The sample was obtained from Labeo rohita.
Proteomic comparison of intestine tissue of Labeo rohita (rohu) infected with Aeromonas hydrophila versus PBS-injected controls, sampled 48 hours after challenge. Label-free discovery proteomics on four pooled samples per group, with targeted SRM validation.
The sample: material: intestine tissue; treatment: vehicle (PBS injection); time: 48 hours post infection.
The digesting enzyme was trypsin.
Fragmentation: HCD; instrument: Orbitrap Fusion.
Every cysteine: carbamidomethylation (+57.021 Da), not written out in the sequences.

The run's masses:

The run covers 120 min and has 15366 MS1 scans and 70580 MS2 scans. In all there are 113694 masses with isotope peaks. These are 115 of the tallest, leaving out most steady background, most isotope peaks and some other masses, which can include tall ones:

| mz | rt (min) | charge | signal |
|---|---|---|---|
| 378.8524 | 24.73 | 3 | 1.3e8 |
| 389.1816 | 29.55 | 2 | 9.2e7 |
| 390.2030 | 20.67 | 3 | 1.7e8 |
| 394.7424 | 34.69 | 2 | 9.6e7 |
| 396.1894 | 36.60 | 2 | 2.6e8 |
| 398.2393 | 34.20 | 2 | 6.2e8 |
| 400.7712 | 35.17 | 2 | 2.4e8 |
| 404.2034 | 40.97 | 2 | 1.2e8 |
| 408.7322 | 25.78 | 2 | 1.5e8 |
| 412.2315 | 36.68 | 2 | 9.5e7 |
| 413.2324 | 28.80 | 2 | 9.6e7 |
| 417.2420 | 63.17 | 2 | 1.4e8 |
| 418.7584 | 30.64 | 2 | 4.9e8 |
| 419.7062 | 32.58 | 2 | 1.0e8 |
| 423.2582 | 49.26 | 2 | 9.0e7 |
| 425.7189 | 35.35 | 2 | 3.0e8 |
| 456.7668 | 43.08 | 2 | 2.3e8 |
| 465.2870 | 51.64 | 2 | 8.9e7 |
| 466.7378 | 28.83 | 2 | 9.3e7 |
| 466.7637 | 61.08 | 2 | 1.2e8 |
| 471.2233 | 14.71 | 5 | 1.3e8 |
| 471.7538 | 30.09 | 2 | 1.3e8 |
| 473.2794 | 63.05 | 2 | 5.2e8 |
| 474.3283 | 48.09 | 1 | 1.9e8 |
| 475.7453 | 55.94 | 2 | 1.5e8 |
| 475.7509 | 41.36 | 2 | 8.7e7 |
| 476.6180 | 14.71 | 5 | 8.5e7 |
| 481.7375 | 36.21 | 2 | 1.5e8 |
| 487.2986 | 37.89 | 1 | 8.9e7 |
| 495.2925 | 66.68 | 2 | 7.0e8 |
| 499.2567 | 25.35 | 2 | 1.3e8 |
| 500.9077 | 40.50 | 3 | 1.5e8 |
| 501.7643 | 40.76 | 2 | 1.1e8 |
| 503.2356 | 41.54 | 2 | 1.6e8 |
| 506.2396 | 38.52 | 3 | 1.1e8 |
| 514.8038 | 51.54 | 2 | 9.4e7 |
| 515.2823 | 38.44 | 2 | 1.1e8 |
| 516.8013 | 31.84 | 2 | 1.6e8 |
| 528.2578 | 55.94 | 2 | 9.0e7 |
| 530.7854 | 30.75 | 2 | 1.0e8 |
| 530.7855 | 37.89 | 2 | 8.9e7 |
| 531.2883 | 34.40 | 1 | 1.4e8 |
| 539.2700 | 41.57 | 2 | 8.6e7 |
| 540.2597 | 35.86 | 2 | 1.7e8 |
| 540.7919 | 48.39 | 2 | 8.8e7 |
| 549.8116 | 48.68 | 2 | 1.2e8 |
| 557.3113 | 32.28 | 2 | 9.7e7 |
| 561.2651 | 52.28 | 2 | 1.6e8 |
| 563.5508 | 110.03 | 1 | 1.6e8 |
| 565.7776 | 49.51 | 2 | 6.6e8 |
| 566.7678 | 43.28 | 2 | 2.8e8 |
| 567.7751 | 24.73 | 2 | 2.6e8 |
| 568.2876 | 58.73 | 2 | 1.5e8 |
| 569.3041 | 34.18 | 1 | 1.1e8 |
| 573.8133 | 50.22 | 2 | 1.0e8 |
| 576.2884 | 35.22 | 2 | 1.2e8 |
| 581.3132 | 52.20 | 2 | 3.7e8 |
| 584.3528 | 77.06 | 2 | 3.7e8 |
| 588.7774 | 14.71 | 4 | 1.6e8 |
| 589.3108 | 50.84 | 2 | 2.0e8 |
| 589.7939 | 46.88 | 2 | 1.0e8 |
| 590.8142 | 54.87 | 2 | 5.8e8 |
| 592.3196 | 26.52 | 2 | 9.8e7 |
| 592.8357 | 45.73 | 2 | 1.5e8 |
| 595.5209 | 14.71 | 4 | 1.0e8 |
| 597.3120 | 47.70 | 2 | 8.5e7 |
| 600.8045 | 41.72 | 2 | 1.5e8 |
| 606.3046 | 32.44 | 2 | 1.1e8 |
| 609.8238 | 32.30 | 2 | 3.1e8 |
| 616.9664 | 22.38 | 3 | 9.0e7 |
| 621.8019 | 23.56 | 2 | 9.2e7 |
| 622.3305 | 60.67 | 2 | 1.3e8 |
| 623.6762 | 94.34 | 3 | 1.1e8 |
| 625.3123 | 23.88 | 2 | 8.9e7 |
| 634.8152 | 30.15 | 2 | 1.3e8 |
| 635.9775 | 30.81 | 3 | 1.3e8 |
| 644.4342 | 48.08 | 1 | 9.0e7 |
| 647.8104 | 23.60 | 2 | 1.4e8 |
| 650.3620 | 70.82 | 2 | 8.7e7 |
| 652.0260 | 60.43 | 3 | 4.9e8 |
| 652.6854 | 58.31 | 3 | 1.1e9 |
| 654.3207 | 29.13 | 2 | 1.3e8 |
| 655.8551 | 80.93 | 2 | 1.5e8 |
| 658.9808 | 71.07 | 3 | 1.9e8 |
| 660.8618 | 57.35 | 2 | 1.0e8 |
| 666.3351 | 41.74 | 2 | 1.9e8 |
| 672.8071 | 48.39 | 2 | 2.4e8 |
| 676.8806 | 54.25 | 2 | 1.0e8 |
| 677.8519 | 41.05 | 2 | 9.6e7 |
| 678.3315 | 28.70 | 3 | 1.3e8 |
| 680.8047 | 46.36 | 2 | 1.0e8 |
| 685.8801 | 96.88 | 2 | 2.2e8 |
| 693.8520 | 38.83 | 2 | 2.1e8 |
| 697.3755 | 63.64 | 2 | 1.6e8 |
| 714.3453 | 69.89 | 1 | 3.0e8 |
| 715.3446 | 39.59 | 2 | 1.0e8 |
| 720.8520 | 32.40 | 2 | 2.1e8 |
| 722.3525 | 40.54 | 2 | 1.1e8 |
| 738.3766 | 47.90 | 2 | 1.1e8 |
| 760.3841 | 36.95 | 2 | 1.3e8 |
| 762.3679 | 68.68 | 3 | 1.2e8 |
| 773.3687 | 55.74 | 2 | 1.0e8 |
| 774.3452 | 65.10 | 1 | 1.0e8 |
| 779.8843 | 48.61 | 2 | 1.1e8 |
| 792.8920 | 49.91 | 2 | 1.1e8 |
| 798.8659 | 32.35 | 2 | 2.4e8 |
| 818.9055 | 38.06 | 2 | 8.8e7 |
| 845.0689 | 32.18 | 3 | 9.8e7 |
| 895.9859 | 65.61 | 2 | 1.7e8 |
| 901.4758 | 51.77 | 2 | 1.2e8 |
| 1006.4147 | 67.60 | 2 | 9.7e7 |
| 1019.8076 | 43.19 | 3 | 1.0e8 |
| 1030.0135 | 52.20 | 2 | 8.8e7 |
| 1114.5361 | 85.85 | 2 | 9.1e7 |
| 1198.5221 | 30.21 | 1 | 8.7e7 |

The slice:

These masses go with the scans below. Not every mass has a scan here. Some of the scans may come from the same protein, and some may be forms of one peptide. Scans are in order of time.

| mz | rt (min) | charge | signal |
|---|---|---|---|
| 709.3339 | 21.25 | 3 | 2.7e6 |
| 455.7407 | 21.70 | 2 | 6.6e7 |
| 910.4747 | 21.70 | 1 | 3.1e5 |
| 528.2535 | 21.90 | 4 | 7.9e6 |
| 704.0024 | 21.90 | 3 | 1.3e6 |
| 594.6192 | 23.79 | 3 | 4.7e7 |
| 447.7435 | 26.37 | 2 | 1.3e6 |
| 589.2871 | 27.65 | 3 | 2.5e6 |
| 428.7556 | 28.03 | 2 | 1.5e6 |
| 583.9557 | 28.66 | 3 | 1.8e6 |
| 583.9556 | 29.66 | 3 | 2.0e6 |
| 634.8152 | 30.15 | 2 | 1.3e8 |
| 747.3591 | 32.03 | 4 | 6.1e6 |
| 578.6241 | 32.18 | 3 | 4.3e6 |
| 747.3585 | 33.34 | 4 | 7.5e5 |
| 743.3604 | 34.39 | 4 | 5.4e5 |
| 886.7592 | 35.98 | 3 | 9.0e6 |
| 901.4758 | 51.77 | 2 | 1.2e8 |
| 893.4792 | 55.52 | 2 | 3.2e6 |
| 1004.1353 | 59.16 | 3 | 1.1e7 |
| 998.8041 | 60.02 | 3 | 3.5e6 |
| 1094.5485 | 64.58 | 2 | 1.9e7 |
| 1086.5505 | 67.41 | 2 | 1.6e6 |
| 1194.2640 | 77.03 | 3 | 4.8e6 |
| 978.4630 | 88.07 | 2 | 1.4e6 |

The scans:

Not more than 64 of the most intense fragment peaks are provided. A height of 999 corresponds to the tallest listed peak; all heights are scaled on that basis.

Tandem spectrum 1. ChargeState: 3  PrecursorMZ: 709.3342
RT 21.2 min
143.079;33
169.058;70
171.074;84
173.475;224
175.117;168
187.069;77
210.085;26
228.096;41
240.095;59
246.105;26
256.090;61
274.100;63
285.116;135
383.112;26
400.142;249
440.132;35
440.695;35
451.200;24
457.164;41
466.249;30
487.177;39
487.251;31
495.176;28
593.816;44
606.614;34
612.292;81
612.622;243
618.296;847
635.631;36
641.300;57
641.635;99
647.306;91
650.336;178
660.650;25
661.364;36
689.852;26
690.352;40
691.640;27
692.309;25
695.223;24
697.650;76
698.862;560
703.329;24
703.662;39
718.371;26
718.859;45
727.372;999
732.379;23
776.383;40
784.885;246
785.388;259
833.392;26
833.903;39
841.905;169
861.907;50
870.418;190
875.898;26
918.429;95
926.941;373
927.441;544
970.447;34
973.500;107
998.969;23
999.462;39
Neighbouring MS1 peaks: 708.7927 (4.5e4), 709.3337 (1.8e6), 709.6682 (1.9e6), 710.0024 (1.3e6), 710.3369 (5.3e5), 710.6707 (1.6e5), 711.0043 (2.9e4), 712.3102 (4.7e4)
Ion assignments: 143.08: int AA, 169.06: b2-H2O, 171.07: int P(+15.99)G, 175.12: y1, 187.07: b2, 246.11: a3, 256.09: b3-H2O, 274.10: b3, 285.12: int P(+15.99)GN, 400.14: int P(+15.99)GND, 457.16: int P(+15.99)GNDG, 618.30: y19+++, 647.31: y20+++, 689.85: y14-H2O++, 690.35: y14-NH3++, 698.86: y14++, 703.33: parent-H2O+++, 703.66: parent-H2O+++ 13C, 718.37: y15-H2O++, 718.86: y15-NH3++, 727.37: y15++, 784.89: y16++, 785.39: y16++ 13C, 833.39: y17-NH3++, 841.91: y17++, 861.91: y18-NH3++, 870.42: y18++, 918.43: y19-NH3++, 926.94: y19++, 927.44: y19++ 13C, 970.45: y20++, 998.97: y21++, 999.46: y21++ 13C
Best candidate: EGSP(+15.99)GNDGP(+15.99)P(+15.99)GRP(+15.99)GAAGLKGDR
Probability: 40%
Lower-ranked matches: n/a

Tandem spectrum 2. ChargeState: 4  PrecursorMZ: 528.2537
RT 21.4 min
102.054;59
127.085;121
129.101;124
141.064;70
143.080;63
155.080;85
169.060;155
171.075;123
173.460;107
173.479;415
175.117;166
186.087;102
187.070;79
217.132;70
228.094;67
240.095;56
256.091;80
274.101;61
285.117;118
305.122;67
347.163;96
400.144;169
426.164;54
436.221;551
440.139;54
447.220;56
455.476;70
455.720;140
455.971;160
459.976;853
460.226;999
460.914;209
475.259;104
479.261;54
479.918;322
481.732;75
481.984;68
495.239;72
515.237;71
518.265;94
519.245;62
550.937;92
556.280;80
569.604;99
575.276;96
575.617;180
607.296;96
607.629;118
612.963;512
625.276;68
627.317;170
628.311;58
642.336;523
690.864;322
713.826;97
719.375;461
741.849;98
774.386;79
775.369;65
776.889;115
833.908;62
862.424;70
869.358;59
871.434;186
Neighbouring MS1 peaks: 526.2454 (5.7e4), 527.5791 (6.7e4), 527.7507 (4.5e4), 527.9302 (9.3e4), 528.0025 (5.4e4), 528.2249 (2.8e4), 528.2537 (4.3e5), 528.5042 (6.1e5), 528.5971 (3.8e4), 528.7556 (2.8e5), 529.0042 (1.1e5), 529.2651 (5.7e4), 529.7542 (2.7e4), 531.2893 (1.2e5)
Ion assignments: 102.05: a1, 169.06: b2-H2O, 175.12: y1, 187.07: b2, 256.09: b3-H2O, 274.10: b3, 285.12: int P(+15.99)GN, 347.16: y3, 400.14: int P(+15.99)GND, 426.16: b5-H2O, 459.98: y19++++, 460.23: y19++++ 13C, 460.91: y14+++, 475.26: y4, 479.26: y10++, 479.92: y15+++, 481.73: y20++++, 481.98: y20++++ 13C, 518.27: y16+++, 556.28: y17+++, 575.28: y18+++, 612.96: y19+++, 642.34: y13++, 690.86: y14++, 719.38: y15++, 776.89: y16++, 833.91: y17++, 862.42: y18++
Best candidate: EGSP(+15.99)GNDGPP(+15.99)GRP(+15.99)GAAGLKGDR
Probability: 75%
Lower-ranked matches: n/a

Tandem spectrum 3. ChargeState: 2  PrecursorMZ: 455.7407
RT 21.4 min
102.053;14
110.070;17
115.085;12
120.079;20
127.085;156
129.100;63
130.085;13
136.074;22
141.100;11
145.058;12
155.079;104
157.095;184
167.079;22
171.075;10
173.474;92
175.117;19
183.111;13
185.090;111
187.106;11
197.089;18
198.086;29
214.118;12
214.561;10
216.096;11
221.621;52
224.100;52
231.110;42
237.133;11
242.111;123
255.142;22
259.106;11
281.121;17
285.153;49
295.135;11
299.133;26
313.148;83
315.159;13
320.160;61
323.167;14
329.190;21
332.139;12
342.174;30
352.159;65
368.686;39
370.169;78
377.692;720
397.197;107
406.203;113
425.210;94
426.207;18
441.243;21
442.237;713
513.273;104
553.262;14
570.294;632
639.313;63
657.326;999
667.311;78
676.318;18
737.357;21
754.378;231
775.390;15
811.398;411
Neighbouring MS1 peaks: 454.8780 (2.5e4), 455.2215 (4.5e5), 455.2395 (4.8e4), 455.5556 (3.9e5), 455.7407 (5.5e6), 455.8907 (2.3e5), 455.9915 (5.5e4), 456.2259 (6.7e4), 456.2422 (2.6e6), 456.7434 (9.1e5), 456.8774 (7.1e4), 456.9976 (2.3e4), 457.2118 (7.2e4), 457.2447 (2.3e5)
Ion assignments: 127.09: int GP-CO, 129.10: a2, 145.06: int SG, 155.08: int GP, 157.10: b2, 167.08: int PS-H2O, 171.08: int P(+15.99)G, 175.12: y1, 185.09: int PS, 198.09: int SGA-H2O, 216.10: int SGA, 224.10: int GPS-H2O, 242.11: int GPS, 255.14: y2-NH3, 299.13: int GPSG, 313.15: int PSGA, 320.16: y7-H2O++, 323.17: b4-H2O, 329.19: y3, 368.69: y8-H2O++, 377.69: y8++, 397.20: y9-H2O++, 406.20: y9++, 425.21: y4-NH3, 442.24: y4, 513.27: y5, 570.29: y6, 657.33: y7, 737.36: y8-NH3, 754.38: y8, 811.40: y9
Best candidate: VGPSGAP(+15.99)GPR
Probability: 90%
Lower-ranked matches: n/a

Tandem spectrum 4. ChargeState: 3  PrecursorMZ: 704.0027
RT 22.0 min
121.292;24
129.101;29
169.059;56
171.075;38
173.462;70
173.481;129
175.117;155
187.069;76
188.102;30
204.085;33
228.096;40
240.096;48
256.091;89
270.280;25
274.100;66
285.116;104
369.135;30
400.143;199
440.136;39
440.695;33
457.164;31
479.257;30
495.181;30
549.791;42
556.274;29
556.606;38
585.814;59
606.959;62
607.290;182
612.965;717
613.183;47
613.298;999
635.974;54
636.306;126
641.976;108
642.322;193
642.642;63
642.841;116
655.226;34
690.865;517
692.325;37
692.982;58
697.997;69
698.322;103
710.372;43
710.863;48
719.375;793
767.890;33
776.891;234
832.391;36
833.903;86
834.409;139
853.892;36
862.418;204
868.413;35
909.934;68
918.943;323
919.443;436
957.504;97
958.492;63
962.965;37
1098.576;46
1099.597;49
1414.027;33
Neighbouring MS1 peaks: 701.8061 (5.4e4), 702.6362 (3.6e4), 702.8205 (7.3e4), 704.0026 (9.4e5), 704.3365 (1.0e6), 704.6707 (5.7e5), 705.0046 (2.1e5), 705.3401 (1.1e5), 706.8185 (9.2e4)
Ion assignments: 169.06: b2-H2O, 171.08: int P(+15.99)G, 175.12: y1, 187.07: b2, 256.09: b3-H2O, 274.10: b3, 285.12: int P(+15.99)GN, 369.14: b4-H2O, 400.14: int P(+15.99)GND, 457.16: int P(+15.99)GNDG, 479.26: y10++, 585.81: y12++, 612.97: y19+++, 613.30: y19+++ 13C, 641.98: y20+++, 655.23: b7-H2O, 690.87: y14++, 698.00: parent-H2O+++, 698.32: parent-NH3+++, 710.37: y15-H2O++, 710.86: y15-NH3++, 719.38: y15++, 767.89: y16-H2O++, 776.89: y16++, 833.90: y17++, 834.41: y17++ 13C, 862.42: y18++, 909.93: y19-H2O++, 918.94: y19++, 919.44: y19++ 13C, 957.50: y10
Best candidate: EGSP(+15.99)GNDGPP(+15.99)GRP(+15.99)GAAGLKGDR
Probability: 35%
Lower-ranked matches: n/a

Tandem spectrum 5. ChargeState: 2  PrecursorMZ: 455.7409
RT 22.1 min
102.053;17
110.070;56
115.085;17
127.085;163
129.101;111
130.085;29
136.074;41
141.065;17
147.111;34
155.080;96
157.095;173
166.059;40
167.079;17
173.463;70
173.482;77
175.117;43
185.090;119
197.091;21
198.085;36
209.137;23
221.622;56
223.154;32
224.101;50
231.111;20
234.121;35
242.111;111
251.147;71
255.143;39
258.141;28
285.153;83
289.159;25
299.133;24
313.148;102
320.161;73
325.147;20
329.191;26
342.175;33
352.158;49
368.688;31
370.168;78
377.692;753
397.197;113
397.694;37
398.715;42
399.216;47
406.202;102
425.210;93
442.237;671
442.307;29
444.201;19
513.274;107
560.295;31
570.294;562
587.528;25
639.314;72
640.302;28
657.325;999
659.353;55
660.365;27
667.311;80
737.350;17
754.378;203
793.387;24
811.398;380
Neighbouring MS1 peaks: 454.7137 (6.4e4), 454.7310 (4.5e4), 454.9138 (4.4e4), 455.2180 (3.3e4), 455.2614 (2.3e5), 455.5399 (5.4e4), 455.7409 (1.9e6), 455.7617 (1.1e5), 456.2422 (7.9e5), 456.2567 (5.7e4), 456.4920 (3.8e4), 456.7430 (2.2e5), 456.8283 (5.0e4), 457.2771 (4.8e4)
Same precursor as scan 3. The peaks in common include scan 3's y4, y5, y6, y7, y8, y8++, y9 and y9++.
Ion assignments: 127.09: int GP-CO, 129.10: a2, 155.08: int GP, 157.10: b2, 167.08: int PS-H2O, 175.12: y1, 185.09: int PS, 224.10: int GPS-H2O, 242.11: int GPS, 255.14: y2-NH3, 299.13: int GPSG, 313.15: int PSGA, 320.16: y7-H2O++, 329.19: y3, 368.69: y8-H2O++, 377.69: y8++, 397.20: y9-H2O++, 397.69: y9-NH3++, 406.20: y9++, 425.21: y4-NH3, 442.24: y4, 513.27: y5, 570.29: y6, 640.30: y7-NH3, 657.33: y7, 737.35: y8-NH3, 754.38: y8, 793.39: y9-H2O, 811.40: y9
Best candidate: VGPSGAP(+15.99)GPR
Probability: 90%
Lower-ranked matches: n/a

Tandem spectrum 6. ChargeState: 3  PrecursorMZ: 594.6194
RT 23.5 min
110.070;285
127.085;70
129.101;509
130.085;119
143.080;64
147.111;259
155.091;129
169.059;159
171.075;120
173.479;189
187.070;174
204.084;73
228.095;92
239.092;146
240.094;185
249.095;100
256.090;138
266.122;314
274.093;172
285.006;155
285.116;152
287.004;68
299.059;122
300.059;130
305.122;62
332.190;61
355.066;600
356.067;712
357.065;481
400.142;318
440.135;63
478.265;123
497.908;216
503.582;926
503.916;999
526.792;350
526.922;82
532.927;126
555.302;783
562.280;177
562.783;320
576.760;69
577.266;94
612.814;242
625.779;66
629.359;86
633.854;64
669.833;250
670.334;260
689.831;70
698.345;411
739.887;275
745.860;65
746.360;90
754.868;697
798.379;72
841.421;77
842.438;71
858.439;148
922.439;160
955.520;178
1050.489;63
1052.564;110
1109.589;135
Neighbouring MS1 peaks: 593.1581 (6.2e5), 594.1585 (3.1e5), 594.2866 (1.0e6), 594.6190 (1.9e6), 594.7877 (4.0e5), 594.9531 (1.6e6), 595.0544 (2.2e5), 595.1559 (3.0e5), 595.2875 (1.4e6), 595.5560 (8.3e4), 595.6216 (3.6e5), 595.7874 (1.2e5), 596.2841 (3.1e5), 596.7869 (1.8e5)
Ion assignments: 129.10: y1-H2O, 130.09: y1-NH3, 147.11: y1, 169.06: b2-H2O, 187.07: b2, 256.09: b3-H2O, 285.12: int P(+15.99)GN, 400.14: int P(+15.99)GND, 478.27: y10++, 503.58: y16+++, 503.92: y16+++ 13C, 526.79: y11++, 555.30: y12++, 612.81: y13++, 629.36: y7, 669.83: y14++, 670.33: y14++ 13C, 689.83: y15-NH3++, 698.35: y15++, 745.86: y16-H2O++, 746.36: y16-NH3++, 754.87: y16++, 798.38: y17++, 955.52: y10, 1052.56: y11, 1109.59: y12
Best candidate: EGSP(+15.99)GNDGPP(+15.99)GRP(+15.99)GAAGLK
Probability: 75%
Lower-ranked matches: n/a

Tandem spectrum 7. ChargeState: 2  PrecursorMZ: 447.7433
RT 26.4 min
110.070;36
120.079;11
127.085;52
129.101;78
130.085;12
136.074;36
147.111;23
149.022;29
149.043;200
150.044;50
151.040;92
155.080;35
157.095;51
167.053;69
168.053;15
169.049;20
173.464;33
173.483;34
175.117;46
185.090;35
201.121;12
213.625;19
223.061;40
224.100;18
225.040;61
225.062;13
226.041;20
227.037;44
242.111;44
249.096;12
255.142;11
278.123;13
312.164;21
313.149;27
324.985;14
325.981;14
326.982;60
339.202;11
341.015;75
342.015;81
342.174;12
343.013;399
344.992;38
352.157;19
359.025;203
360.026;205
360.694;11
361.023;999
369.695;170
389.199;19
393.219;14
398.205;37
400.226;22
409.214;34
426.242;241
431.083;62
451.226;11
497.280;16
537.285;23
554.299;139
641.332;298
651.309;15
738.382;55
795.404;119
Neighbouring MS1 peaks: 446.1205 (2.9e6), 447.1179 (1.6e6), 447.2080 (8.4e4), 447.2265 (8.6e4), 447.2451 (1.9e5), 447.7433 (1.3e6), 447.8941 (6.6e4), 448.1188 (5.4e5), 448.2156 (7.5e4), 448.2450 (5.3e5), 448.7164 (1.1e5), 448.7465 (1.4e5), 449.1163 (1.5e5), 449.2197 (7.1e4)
Compared with scan 3, this peptide measures about 15.99 Da lighter. The peaks in common include scan 3's b2 and y1. Moved by the same mass: scan 3's y4 to 426.24, y5 to 497.28, y6 to 554.30, y7 to 641.33, y8 to 738.38.
Ion assignments: 129.10: a2, 157.10: b2, 175.12: y1, 224.10: int GPS-H2O, 242.11: int GPS, 255.14: y2-NH3, 312.16: y3-NH3, 313.15: int PSGA, 360.69: y8-H2O++, 369.70: y8++, 389.20: y9-H2O++, 409.21: y4-NH3, 426.24: y4, 451.23: b6-H2O, 497.28: y5, 554.30: y6, 641.33: y7, 738.38: y8, 795.40: y9
Best candidate: VGPSGAPGPR
Probability: 99%
Lower-ranked matches: n/a

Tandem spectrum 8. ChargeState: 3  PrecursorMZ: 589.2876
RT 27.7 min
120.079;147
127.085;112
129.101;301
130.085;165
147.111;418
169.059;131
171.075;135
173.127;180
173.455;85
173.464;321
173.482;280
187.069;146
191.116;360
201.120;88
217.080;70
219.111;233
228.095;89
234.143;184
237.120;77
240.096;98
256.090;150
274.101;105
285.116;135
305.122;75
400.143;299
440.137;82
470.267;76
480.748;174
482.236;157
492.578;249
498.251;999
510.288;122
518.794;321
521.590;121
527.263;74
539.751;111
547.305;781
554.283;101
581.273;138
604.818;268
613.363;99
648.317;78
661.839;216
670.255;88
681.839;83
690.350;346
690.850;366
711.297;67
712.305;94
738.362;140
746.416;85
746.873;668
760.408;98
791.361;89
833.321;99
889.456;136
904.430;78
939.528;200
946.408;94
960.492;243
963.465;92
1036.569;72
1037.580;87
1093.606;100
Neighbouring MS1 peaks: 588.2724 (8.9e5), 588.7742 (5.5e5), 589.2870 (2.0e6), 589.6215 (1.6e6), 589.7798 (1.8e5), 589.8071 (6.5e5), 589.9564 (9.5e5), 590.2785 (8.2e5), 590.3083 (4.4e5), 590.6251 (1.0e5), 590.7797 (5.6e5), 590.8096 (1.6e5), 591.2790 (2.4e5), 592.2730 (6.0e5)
Ion assignments: 129.10: y1-H2O, 130.09: y1-NH3, 147.11: y1, 169.06: b2-H2O, 187.07: b2, 256.09: b3-H2O, 274.10: b3, 285.12: int P(+15.99)GN, 400.14: int P(+15.99)GND, 470.27: y10++, 498.25: y16+++, 518.79: y11++, 527.26: y17+++, 547.31: y12++, 604.82: y13++, 613.36: y7, 661.84: y14++, 681.84: y15-NH3++, 690.35: y15++, 690.85: y15++ 13C, 738.36: y16-NH3++, 746.87: y16++, 939.53: y10, 1036.57: y11, 1037.58: y11 13C, 1093.61: y12
Best candidate: EGSP(+15.99)GNDGPP(+15.99)GRPGAAGLK
Probability: 70%
Lower-ranked matches: n/a

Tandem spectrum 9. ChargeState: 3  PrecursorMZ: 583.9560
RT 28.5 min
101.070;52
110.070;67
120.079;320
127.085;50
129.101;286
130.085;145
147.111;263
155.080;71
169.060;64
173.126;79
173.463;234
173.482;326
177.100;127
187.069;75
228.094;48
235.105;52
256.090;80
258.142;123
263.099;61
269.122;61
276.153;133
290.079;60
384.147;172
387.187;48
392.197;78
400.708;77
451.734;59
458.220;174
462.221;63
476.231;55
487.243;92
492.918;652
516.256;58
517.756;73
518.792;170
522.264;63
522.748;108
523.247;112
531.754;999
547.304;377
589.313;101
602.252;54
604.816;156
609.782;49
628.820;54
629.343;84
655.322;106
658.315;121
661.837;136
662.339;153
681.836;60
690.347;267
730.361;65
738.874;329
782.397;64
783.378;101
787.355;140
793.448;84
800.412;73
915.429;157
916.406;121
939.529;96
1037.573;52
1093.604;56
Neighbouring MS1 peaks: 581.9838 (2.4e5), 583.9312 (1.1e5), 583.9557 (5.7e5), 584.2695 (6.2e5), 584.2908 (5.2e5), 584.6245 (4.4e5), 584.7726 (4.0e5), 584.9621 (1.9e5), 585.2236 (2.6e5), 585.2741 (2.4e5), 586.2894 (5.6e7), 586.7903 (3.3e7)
Ion assignments: 129.10: y1-H2O, 130.09: y1-NH3, 147.11: y1, 169.06: b2-H2O, 187.07: b2, 256.09: b3-H2O, 269.12: int PGN, 384.15: int PGND, 492.92: y16+++, 518.79: y11++, 547.30: y12++, 604.82: y13++, 661.84: y14++, 662.34: y14++ 13C, 681.84: y15-NH3++, 690.35: y15++, 730.36: y16-NH3++, 738.87: y16++, 782.40: y17++, 939.53: y10, 1093.60: y12
Best candidate: EGSPGNDGPPGRP(+15.99)GAAGLK
Probability: 55%
Lower-ranked matches: EGSPGNDGPP(+15.99)GRPGAAGLK (confidence 15%)
These differ only in where the modification sits.

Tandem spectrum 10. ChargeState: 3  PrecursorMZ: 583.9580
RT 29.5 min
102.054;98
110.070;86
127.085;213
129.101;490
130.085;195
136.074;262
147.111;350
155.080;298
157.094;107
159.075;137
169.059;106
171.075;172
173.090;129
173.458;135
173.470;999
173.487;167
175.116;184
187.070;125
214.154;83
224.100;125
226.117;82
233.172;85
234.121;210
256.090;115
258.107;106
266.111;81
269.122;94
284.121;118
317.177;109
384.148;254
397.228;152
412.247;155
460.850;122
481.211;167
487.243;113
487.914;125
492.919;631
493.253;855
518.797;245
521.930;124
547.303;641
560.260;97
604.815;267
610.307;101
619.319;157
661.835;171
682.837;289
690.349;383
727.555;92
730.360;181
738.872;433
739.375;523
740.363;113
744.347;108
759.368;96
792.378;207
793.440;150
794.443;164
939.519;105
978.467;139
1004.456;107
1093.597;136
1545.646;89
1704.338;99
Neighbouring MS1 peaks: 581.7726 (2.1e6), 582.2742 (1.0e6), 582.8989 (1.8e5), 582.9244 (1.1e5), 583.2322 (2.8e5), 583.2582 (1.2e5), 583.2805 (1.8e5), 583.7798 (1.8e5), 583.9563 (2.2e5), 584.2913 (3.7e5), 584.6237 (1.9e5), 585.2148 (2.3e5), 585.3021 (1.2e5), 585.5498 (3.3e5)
Ion assignments: 102.05: a1, 129.10: y1-H2O, 130.09: y1-NH3, 147.11: y1, 159.08: a2, 169.06: b2-H2O, 187.07: b2, 256.09: b3-H2O, 269.12: int PGN, 384.15: int PGND, 492.92: y16+++, 493.25: y16+++ 13C, 518.80: y11++, 521.93: y17+++, 547.30: y12++, 604.82: y13++, 661.84: y14++, 690.35: y15++, 730.36: y16-NH3++, 738.87: y16++, 739.38: y16++ 13C, 939.52: y10, 1093.60: y12
Best candidate: EGSPGNDGPPGRP(+15.99)GAAGLK
Probability: 35%
Lower-ranked matches: EGSPGNDGPP(+15.99)GRPGAAGLK (confidence 35%)
These differ only in where the modification sits.

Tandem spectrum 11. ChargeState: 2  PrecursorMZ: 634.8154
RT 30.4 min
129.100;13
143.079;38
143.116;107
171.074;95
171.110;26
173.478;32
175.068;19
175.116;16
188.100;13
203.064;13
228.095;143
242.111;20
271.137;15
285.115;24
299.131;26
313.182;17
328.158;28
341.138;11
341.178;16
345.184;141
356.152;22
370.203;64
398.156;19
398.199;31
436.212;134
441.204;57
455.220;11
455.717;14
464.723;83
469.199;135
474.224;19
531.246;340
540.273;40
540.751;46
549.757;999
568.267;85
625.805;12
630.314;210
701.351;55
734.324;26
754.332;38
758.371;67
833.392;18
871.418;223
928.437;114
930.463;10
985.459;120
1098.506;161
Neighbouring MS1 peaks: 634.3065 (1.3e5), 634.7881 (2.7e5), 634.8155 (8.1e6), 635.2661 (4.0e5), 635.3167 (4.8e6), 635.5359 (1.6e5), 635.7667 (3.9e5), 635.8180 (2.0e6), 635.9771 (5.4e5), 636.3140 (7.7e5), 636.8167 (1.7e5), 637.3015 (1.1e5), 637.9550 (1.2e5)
Ion assignments: 143.08: int P(+15.99)G-CO, 143.12: a2, 171.07: int P(+15.99)G, 171.11: b2, 175.12: y1, 228.10: int P(+15.99)GG, 242.11: int P(+15.99)GA, 285.12: int GGP(+15.99)G, 299.13: int GP(+15.99)GA, 313.18: a4, 328.16: y3-NH3, 341.18: b4, 345.18: y3, 370.20: a5, 398.20: b5, 436.21: y9++, 455.72: y10-H2O++, 464.72: y10++, 469.20: int P(+15.99)GGP(+15.99)GA, 474.22: y4, 531.25: y5, 540.27: a7, 540.75: y12-H2O++, 549.76: y12++, 568.27: b7, 625.81: parent-H2O++, 630.31: y6, 701.35: y7, 758.37: y8, 871.42: y9, 928.44: y10, 985.46: y11, 1098.51: y12
Best candidate: GLP(+15.99)GGP(+15.99)GAVGEP(+15.99)GR
Probability: 75%
Lower-ranked matches: n/a

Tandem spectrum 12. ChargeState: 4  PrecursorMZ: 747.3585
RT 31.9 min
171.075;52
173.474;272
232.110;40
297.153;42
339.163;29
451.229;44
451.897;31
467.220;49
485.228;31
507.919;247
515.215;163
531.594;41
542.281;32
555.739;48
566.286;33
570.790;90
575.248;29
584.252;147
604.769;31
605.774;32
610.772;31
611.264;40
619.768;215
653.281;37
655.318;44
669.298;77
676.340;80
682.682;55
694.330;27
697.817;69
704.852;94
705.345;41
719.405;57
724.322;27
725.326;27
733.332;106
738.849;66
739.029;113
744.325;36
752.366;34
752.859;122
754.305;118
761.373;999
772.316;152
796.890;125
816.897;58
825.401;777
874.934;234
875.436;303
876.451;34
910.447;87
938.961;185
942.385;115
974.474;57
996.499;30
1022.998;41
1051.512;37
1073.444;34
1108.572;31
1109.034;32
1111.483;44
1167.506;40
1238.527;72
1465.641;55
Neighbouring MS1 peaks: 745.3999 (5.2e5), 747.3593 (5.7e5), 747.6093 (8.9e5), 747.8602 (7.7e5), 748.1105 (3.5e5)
Ion assignments: 171.08: int P(+15.99)G, 297.15: int PAGA, 339.16: int P(+15.99)GPA, 451.23: y14+++, 467.22: int P(+15.99)GPAGA, 507.92: y16+++, 515.22: b5, 531.59: y17+++, 542.28: y11++, 555.74: b12++, 570.79: y12++, 575.25: b13-H2O++, 584.25: b13++, 610.77: b14-H2O++, 611.26: b14-NH3++, 619.77: b14++, 655.32: y6-NH3, 669.30: b15++, 676.34: y14++, 697.82: b16++, 704.85: y15++, 724.32: b17-H2O++, 733.33: b17++, 739.03: y25+++, 752.37: y16-H2O++, 752.86: y16-NH3++, 754.31: b8-H2O, 761.37: y16++, 772.32: b8, 796.89: y17++, 816.90: y18-NH3++, 825.40: y18++, 874.93: y19++, 875.44: y19++ 13C, 910.45: y20++, 938.96: y21++, 942.39: b10, 974.47: y22++, 1023.00: y23++, 1051.51: y24++, 1167.51: b13, 1238.53: b14, 1465.64: b17
Best candidate: GDRGEP(+15.99)GSP(+15.99)GPAGAVGAP(+15.99)GPNGPSGAVGRP(+15.99)GNR
Probability: 40%
Lower-ranked matches: n/a

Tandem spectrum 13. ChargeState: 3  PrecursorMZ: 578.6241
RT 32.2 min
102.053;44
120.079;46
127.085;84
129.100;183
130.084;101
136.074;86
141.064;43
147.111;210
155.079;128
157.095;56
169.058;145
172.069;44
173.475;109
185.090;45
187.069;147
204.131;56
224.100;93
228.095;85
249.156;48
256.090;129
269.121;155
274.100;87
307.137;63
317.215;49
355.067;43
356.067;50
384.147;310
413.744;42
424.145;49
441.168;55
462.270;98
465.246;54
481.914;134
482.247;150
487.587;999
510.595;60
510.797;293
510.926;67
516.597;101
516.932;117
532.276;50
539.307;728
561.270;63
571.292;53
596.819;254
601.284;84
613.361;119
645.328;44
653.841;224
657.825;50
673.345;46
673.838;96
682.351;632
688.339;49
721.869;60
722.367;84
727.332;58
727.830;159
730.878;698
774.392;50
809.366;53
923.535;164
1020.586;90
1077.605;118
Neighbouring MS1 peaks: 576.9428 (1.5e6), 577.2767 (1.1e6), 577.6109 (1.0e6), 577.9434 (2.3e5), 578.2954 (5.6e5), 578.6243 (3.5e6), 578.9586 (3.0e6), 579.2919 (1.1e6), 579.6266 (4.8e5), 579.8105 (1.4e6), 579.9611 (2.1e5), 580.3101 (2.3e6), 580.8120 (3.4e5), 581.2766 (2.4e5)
Ion assignments: 102.05: a1, 127.09: int PG-CO, 129.10: y1-H2O, 130.08: y1-NH3, 147.11: y1, 155.08: int PG, 157.10: int SP-CO, 169.06: b2-H2O, 172.07: int GN, 185.09: int SP, 187.07: b2, 256.09: b3-H2O, 269.12: int PGN, 274.10: b3, 317.22: y3, 384.15: int PGND, 413.74: y9++, 441.17: int PGNDG, 462.27: y10++, 487.59: y16+++, 510.80: y11++, 516.60: y17+++, 516.93: y17+++ 13C, 539.31: y12++, 596.82: y13++, 613.36: y7, 645.33: y14-NH3++, 653.84: y14++, 673.35: y15-H2O++, 673.84: y15-NH3++, 682.35: y15++, 721.87: y16-H2O++, 722.37: y16-NH3++, 730.88: y16++, 774.39: y17++, 923.54: y10, 1020.59: y11, 1077.61: y12
Best candidate: EGSPGNDGPPGRPGAAGLK
Probability: 99%
Lower-ranked matches: n/a

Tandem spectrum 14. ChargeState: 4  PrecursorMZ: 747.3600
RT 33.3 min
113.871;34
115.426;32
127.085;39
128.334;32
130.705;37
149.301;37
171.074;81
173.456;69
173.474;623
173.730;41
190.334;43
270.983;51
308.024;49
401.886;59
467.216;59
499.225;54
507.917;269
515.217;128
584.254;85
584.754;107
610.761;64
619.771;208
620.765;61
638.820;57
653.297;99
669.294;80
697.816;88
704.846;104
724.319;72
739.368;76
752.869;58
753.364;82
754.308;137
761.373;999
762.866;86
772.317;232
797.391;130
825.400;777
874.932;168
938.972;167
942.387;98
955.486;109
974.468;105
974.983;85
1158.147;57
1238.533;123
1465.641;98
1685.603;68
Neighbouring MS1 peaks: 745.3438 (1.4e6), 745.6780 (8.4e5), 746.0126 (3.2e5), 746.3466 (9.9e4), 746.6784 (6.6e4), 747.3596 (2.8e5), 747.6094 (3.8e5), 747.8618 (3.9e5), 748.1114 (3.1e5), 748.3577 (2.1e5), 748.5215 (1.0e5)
Ion assignments: 171.07: int P(+15.99)G, 507.92: y16+++, 515.22: b5, 584.25: b13++, 584.75: b13++ 13C, 610.76: b14-H2O++, 619.77: b14++, 669.29: b15++, 697.82: b16++, 704.85: y15++, 724.32: b17-H2O++, 752.87: y16-NH3++, 753.36: y16-NH3++ 13C, 754.31: b8-H2O, 761.37: y16++, 772.32: b8, 825.40: y18++, 874.93: y19++, 938.97: y21++, 942.39: b10, 974.47: y22++, 1238.53: b14, 1465.64: b17
Best candidate: GDRGEP(+15.99)GSP(+15.99)GPAGAVGAP(+15.99)GPNGPSGAVGRP(+15.99)GNR
Probability: 35%
Lower-ranked matches: n/a

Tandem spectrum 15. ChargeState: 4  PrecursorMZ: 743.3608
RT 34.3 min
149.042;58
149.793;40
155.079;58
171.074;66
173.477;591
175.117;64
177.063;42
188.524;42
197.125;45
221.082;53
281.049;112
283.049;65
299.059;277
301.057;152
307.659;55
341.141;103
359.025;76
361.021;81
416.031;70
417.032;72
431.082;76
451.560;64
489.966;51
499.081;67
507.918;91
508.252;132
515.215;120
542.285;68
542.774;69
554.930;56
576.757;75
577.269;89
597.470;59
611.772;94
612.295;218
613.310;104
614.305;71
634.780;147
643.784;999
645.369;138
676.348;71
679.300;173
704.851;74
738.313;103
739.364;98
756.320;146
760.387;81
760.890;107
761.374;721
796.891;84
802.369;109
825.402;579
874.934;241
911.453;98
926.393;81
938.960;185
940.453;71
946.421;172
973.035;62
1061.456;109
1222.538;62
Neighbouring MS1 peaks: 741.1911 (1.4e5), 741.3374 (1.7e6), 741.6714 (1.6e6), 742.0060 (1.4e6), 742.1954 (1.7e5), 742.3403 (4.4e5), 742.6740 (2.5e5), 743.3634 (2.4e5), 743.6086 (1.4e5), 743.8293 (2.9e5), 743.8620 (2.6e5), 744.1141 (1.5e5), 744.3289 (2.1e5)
Ion assignments: 175.12: y1, 341.14: int GEPG, 507.92: y16+++, 508.25: y16+++ 13C, 515.22: b5, 542.29: y11++, 611.77: b14++, 676.35: y14++, 704.85: y15++, 738.31: b8-H2O, 756.32: b8, 761.37: y16++, 796.89: y17++, 825.40: y18++, 874.93: y19++, 926.39: b10, 938.96: y21++, 1222.54: b14
Best candidate: GDRGEPGSP(+15.99)GPAGAVGAP(+15.99)GPNGPSGAVGRP(+15.99)GNR
Probability: 35%
Lower-ranked matches: n/a

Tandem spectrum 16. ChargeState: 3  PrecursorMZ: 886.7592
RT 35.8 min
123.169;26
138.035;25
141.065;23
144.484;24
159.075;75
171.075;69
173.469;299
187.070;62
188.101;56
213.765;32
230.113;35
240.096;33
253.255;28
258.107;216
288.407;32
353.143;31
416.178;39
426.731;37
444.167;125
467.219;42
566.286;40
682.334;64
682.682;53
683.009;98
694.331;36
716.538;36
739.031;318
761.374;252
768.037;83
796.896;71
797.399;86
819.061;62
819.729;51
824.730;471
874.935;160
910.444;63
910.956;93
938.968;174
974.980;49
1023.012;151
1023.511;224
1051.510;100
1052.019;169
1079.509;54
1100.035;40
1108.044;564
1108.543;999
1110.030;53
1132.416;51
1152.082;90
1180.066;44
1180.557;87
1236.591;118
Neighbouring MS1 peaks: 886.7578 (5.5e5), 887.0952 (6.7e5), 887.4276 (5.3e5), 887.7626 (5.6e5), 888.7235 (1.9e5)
Ion assignments: 159.08: a2, 187.07: b2, 230.11: y4++, 240.10: int P(+15.99)GS-H2O, 258.11: int P(+15.99)GS, 444.17: b5, 467.22: int P(+15.99)GPAGA, 761.37: y16++, 796.90: y17++, 797.40: y17++ 13C, 824.73: y28+++, 874.94: y19++, 910.44: y20++, 938.97: y21++, 1023.01: y23++, 1023.51: y23++ 13C, 1051.51: y24++, 1052.02: y24++ 13C, 1108.04: y25++, 1108.54: y25++ 13C, 1180.07: y27++, 1236.59: y28++
Best candidate: GEP(+15.99)GSP(+15.99)GPAGAVGAP(+15.99)GPNGPSGAVGRP(+15.99)GNR
Probability: 30%
Lower-ranked matches: n/a

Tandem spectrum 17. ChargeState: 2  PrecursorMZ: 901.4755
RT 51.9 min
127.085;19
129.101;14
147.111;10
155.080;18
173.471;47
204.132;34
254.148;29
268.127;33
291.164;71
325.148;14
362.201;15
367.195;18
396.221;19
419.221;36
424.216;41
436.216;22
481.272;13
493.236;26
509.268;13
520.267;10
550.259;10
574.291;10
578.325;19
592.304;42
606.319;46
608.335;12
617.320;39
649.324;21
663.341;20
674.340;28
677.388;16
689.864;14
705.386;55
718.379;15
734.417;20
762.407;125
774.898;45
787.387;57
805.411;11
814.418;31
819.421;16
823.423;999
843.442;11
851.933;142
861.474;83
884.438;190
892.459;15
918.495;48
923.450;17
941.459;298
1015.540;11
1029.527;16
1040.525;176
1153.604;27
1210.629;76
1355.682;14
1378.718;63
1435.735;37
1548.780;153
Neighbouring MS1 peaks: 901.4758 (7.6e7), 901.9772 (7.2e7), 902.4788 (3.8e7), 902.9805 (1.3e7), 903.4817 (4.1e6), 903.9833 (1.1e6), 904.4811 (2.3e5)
Ion assignments: 127.09: int GP-CO, 129.10: a2, 147.11: y1, 155.08: int GP, 204.13: y2, 254.15: b3, 268.13: int GPP(+15.99), 291.16: y3, 325.15: int GPP(+15.99)G, 362.20: y4, 367.20: b4, 396.22: a5, 419.22: y5, 424.22: b5, 436.22: int PP(+15.99)GPA, 493.24: int PP(+15.99)GPAG, 509.27: int P(+15.99)GPAGI, 520.27: y6, 574.29: b7-H2O, 592.30: b7, 617.32: y7, 649.32: b8, 674.34: y8, 689.86: y16++, 718.38: y17++, 734.42: a9, 762.41: b9, 774.90: y18++, 787.39: y9, 814.42: y19-H2O++, 823.42: y19++, 851.93: y20++, 861.47: b10, 884.44: y10, 892.46: parent-H2O++, 918.50: b11, 923.45: y11-H2O, 941.46: y11, 1015.54: b12, 1040.53: y12, 1153.60: y13, 1210.63: y14, 1378.72: y16, 1435.74: y17, 1548.78: y18
Best candidate: VGPP(+15.99)GPAGIVGPP(+15.99)GPTGASGK
Probability: 90%
Lower-ranked matches: n/a

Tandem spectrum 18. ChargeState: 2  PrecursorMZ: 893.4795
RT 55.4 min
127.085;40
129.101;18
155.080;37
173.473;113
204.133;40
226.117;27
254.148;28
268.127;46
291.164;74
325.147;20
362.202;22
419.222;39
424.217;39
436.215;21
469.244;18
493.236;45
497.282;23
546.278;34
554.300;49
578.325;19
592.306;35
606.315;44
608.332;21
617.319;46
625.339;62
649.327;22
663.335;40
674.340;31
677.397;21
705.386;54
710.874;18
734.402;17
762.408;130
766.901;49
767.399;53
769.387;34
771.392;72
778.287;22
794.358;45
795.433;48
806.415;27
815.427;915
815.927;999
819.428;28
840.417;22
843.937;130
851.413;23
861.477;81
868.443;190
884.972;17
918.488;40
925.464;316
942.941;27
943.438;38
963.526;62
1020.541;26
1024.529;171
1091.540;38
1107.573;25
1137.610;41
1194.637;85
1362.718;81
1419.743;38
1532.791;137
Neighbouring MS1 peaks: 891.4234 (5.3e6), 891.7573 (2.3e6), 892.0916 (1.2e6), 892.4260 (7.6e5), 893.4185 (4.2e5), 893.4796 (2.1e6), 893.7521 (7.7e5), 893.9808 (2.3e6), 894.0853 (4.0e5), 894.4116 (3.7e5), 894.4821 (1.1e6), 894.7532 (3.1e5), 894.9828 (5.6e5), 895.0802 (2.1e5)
Against scan 17, the neutral mass is about 15.99 Da lighter. Recurring here: that scan's b10, b11, y2, y3, y4, y5, y7 and y8. Shifted by that mass: that scan's y9 to 771.39, y10 to 868.44, y11 to 925.46, y12 to 1024.53, y13 to 1137.61.
Ion assignments: 127.09: int GP-CO, 129.10: a2, 155.08: int GP, 204.13: y2, 226.12: int GPA, 254.15: b3, 268.13: int GPP(+15.99), 291.16: y3, 325.15: int GPP(+15.99)G, 362.20: y4, 419.22: y5, 424.22: b5, 436.22: int PP(+15.99)GPA, 493.24: int PP(+15.99)GPAG, 592.31: b7, 617.32: y7, 649.33: b8, 674.34: y8, 762.41: b9, 766.90: y18++, 767.40: y18++ 13C, 771.39: y9, 806.42: y19-H2O++, 815.43: y19++, 815.93: y19++ 13C, 843.94: y20++, 851.41: y10-NH3, 861.48: b10, 868.44: y10, 918.49: b11, 925.46: y11, 1024.53: y12, 1137.61: y13, 1194.64: y14, 1362.72: y16, 1419.74: y17, 1532.79: y18
Best candidate: VGPP(+15.99)GPAGIVGPPGPTGASGK
Probability: 90%
Lower-ranked matches: n/a

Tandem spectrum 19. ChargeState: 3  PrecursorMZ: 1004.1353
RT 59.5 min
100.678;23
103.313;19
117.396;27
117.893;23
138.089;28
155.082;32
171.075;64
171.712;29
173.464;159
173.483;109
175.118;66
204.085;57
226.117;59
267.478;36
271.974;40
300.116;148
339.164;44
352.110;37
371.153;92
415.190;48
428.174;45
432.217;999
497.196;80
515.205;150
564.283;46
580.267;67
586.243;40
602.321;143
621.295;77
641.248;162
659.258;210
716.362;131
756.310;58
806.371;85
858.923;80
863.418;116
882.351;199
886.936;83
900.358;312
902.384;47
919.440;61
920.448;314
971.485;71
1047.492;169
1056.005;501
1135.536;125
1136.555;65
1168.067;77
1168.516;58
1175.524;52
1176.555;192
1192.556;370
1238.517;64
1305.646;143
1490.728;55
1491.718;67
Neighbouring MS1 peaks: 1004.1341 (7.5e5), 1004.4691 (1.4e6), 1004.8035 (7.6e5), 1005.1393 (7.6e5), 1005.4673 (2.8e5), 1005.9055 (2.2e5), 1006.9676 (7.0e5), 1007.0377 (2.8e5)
Ion assignments: none made
Best candidate: no confident match

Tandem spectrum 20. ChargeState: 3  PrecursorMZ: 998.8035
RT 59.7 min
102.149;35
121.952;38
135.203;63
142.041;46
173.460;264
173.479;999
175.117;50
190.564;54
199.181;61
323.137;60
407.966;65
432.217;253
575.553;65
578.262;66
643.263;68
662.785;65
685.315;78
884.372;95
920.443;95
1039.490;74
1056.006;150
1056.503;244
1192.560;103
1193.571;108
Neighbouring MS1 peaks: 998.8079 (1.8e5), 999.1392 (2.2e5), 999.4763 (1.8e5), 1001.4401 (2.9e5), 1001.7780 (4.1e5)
Ion assignments: 175.12: y1, 432.22: y4, 643.26: b8, 884.37: b11, 920.44: y9, 1056.01: y22++, 1056.50: y22++ 13C, 1192.56: y12, 1193.57: y12 13C
Best candidate: GSPGEAGSP(+15.99)GAP(+15.99)GPAGPQGQLGSQGFNGLP(+15.99)GSR
Probability: 30%
Lower-ranked matches: n/a

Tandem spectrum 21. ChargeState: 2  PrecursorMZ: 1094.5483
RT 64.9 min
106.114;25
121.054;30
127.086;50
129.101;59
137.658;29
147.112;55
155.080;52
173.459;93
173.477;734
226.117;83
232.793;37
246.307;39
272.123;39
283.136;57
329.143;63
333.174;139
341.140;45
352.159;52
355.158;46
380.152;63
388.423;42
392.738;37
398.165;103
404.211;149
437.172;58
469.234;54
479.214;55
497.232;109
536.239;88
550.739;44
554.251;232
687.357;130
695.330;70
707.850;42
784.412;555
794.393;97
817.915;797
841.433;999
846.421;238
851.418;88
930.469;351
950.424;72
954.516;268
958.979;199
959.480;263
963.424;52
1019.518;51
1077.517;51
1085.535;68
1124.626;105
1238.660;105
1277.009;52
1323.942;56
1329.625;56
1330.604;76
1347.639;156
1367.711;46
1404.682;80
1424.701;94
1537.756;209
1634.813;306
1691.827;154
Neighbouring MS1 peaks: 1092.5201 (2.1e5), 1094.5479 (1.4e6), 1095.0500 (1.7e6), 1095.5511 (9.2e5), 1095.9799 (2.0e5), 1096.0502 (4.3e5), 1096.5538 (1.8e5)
Ion assignments: 127.09: int GP-CO, 129.10: y1-H2O, 147.11: y1, 155.08: int GP, 226.12: int GPA, 272.12: b3, 283.14: int GPAG, 329.14: b4, 333.17: y3, 404.21: y4, 469.23: a6, 479.21: b6-H2O, 497.23: b6, 536.24: b7-H2O, 554.25: b7, 687.36: y7, 784.41: y8, 817.92: y17++, 841.43: y9, 846.42: y18++, 930.47: y20++, 950.42: b11, 954.52: y10, 958.98: y21++, 959.48: y21++ 13C, 1085.54: parent-H2O++, 1124.63: y12, 1238.66: y13, 1329.63: b15-H2O, 1330.60: b15-NH3, 1347.64: b15, 1367.71: y14, 1404.68: b16, 1424.70: y15, 1537.76: y16, 1634.81: y17, 1691.83: y18
Best candidate: GDVGPAGPP(+15.99)GENGLIGPP(+15.99)GLAGEK
Probability: 75%
Lower-ranked matches: n/a

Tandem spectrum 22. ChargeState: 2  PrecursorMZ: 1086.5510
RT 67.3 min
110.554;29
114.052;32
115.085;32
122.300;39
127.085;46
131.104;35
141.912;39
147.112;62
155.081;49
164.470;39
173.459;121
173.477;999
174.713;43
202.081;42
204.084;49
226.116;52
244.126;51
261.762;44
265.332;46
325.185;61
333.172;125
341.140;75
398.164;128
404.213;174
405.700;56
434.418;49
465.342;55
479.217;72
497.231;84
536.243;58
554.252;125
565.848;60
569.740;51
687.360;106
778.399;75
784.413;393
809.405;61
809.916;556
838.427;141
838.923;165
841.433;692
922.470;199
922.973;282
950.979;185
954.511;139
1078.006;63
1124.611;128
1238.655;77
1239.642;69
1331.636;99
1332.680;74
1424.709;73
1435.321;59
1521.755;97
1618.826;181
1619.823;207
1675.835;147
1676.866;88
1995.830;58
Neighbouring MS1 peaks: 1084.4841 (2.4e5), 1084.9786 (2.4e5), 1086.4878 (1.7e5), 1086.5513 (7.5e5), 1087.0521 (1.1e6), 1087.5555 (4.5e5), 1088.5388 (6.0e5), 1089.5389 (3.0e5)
Ion assignments: 127.09: int GP-CO, 147.11: y1, 155.08: int GP, 226.12: int GPA, 244.13: a3, 325.19: int VGPA, 333.17: y3, 398.16: int PGEN, 404.21: y4, 479.22: b6-H2O, 497.23: b6, 536.24: b7-H2O, 554.25: b7, 687.36: y7, 784.41: y8, 809.92: y17++, 838.43: y18++, 838.92: y18++ 13C, 841.43: y9, 922.47: y20++, 922.97: y20++ 13C, 950.98: y21++, 954.51: y10, 1124.61: y12, 1238.66: y13, 1331.64: b15, 1424.71: y15, 1521.76: y16, 1618.83: y17, 1619.82: y17 13C, 1675.84: y18
Best candidate: GDVGPAGPPGENGLIGPP(+15.99)GLAGEK
Probability: 70%
Lower-ranked matches: n/a

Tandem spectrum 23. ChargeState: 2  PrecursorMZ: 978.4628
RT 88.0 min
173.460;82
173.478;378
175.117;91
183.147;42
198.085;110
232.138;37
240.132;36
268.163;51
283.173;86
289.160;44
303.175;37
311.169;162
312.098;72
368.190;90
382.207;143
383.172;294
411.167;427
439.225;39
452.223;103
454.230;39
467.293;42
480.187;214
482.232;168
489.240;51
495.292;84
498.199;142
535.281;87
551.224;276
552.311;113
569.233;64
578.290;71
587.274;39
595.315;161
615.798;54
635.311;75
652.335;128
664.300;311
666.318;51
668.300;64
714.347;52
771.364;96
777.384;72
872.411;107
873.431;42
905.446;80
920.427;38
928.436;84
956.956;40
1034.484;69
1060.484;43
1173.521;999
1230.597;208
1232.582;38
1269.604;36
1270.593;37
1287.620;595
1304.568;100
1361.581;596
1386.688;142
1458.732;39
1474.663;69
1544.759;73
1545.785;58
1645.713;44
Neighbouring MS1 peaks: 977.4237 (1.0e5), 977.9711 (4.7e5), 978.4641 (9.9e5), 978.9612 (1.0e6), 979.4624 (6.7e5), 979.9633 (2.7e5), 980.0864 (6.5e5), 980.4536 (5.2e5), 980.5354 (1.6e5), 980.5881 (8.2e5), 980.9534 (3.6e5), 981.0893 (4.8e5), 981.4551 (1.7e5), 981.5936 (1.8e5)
Ion assignments: 175.12: y1, 198.09: b2, 232.14: y2, 268.16: int PLG, 283.17: a3, 303.18: y3, 311.17: b3, 368.19: b4, 382.21: int PLGN, 482.23: b5, 489.24: y5, 495.29: int PLGNI, 552.31: int PLGNIG, 578.29: b6-NH3, 595.32: b6, 635.31: b7-NH3, 652.34: b7, 714.35: y7, 771.36: y8, 872.41: y9, 928.44: y19++, 1060.48: y11, 1173.52: y12, 1304.57: y13, 1361.58: y14, 1474.66: y15, 1645.71: y17
Best candidate: (+43.01)-GPLGNIGMP(+15.99)GMTGPQGEAGR
Probability: 85%
Lower-ranked matches: (+43.01)-GPLGNIGMPGM(+15.99)TGPQGEAGR (confidence 5%)
These differ only in where the modification sits.

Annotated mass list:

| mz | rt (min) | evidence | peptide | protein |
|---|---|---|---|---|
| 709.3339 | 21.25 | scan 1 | EGSP(+15.99)GNDGP(+15.99)P(+15.99)GRP(+15.99)GAAGLKGDR (only a guess) | Collagen alpha-2(I) chain (A0ABQ8LQA5), if the peptide is right |
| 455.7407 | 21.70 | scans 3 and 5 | VGPSGAP(+15.99)GPR | Collagen alpha-2(I) chain (A0ABQ8LQA5) |
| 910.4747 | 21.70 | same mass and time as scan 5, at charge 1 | VGPSGAP(+15.99)GPR | Collagen alpha-2(I) chain (A0ABQ8LQA5) |
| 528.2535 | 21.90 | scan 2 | EGSP(+15.99)GNDGPP(+15.99)GRP(+15.99)GAAGLKGDR (uncertain) | Collagen alpha-2(I) chain (A0ABQ8LQA5), if the peptide is right |
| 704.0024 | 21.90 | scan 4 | EGSP(+15.99)GNDGPP(+15.99)GRP(+15.99)GAAGLKGDR (only a guess) | Collagen alpha-2(I) chain (A0ABQ8LQA5), if the peptide is right |
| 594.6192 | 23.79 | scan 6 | EGSP(+15.99)GNDGPP(+15.99)GRP(+15.99)GAAGLK (uncertain) | Collagen alpha-2(I) chain (A0ABQ8LQA5), if the peptide is right |
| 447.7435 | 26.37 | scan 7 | VGPSGAPGPR | Collagen alpha-2(I) chain (A0ABQ8LQA5) |
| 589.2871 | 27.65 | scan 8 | EGSP(+15.99)GNDGPP(+15.99)GRPGAAGLK (uncertain) | Collagen alpha-2(I) chain (A0ABQ8LQA5), if the peptide is right |
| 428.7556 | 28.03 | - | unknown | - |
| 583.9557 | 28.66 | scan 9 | EGSPGNDGPPGRP(+15.99)GAAGLK (uncertain) | Collagen alpha-2(I) chain (A0ABQ8LQA5), if the peptide is right |
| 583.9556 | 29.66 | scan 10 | EGSPGNDGPPGRP(+15.99)GAAGLK (only a guess) | Collagen alpha-2(I) chain (A0ABQ8LQA5), if the peptide is right |
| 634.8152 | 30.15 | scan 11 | GLP(+15.99)GGP(+15.99)GAVGEP(+15.99)GR (uncertain) | Collagen alpha-2(I) chain (A0ABQ8LQA5), if the peptide is right |
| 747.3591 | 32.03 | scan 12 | GDRGEP(+15.99)GSP(+15.99)GPAGAVGAP(+15.99)GPNGPSGAVGRP(+15.99)GNR (only a guess) | Collagen alpha-2(I) chain (A0ABQ8LQA5), if the peptide is right |
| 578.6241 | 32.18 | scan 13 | EGSPGNDGPPGRPGAAGLK | Collagen alpha-2(I) chain (A0ABQ8LQA5) |
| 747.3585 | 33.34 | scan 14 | GDRGEP(+15.99)GSP(+15.99)GPAGAVGAP(+15.99)GPNGPSGAVGRP(+15.99)GNR (only a guess) | Collagen alpha-2(I) chain (A0ABQ8LQA5), if the peptide is right |
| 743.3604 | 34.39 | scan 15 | GDRGEPGSP(+15.99)GPAGAVGAP(+15.99)GPNGPSGAVGRP(+15.99)GNR (only a guess) | Collagen alpha-2(I) chain (A0ABQ8LQA5), if the peptide is right |
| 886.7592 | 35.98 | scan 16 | GEP(+15.99)GSP(+15.99)GPAGAVGAP(+15.99)GPNGPSGAVGRP(+15.99)GNR (only a guess) | Collagen alpha-2(I) chain (A0ABQ8LQA5), if the peptide is right |
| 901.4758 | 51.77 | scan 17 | VGPP(+15.99)GPAGIVGPP(+15.99)GPTGASGK | Collagen alpha-2(I) chain (A0ABQ8LQA5) |
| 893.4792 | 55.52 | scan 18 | VGPP(+15.99)GPAGIVGPPGPTGASGK | Collagen alpha-2(I) chain (A0ABQ8LQA5) |
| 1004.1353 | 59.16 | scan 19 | unknown | - |
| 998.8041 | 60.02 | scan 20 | GSPGEAGSP(+15.99)GAP(+15.99)GPAGPQGQLGSQGFNGLP(+15.99)GSR (only a guess) | Collagen alpha-2(I) chain (A0ABQ8LQA5), if the peptide is right |
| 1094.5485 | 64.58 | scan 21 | GDVGPAGPP(+15.99)GENGLIGPP(+15.99)GLAGEK (uncertain) | Collagen alpha-2(I) chain (A0ABQ8LQA5), if the peptide is right |
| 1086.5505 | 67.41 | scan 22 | GDVGPAGPPGENGLIGPP(+15.99)GLAGEK (uncertain) | Collagen alpha-2(I) chain (A0ABQ8LQA5), if the peptide is right |
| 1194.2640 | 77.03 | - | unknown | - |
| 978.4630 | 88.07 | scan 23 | (+43.01)-GPLGNIGMP(+15.99)GMTGPQGEAGR (site uncertain) | Collagen alpha-2(I) chain (A0ABQ8LQA5) |

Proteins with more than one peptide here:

- Scans 3, 5, 7, 13, 17, 18 and 23: 4 peptides of Collagen alpha-2(I) chain (H4Q32_006144, A0ABQ8LQA5). These scans cover residues 790-810 and 892-940 of its 1357 residues. Scans 1, 2, 4, 6, 8, 9, 10, 11, 12, 14, 15, 16, 20, 21 and 22 may belong here too.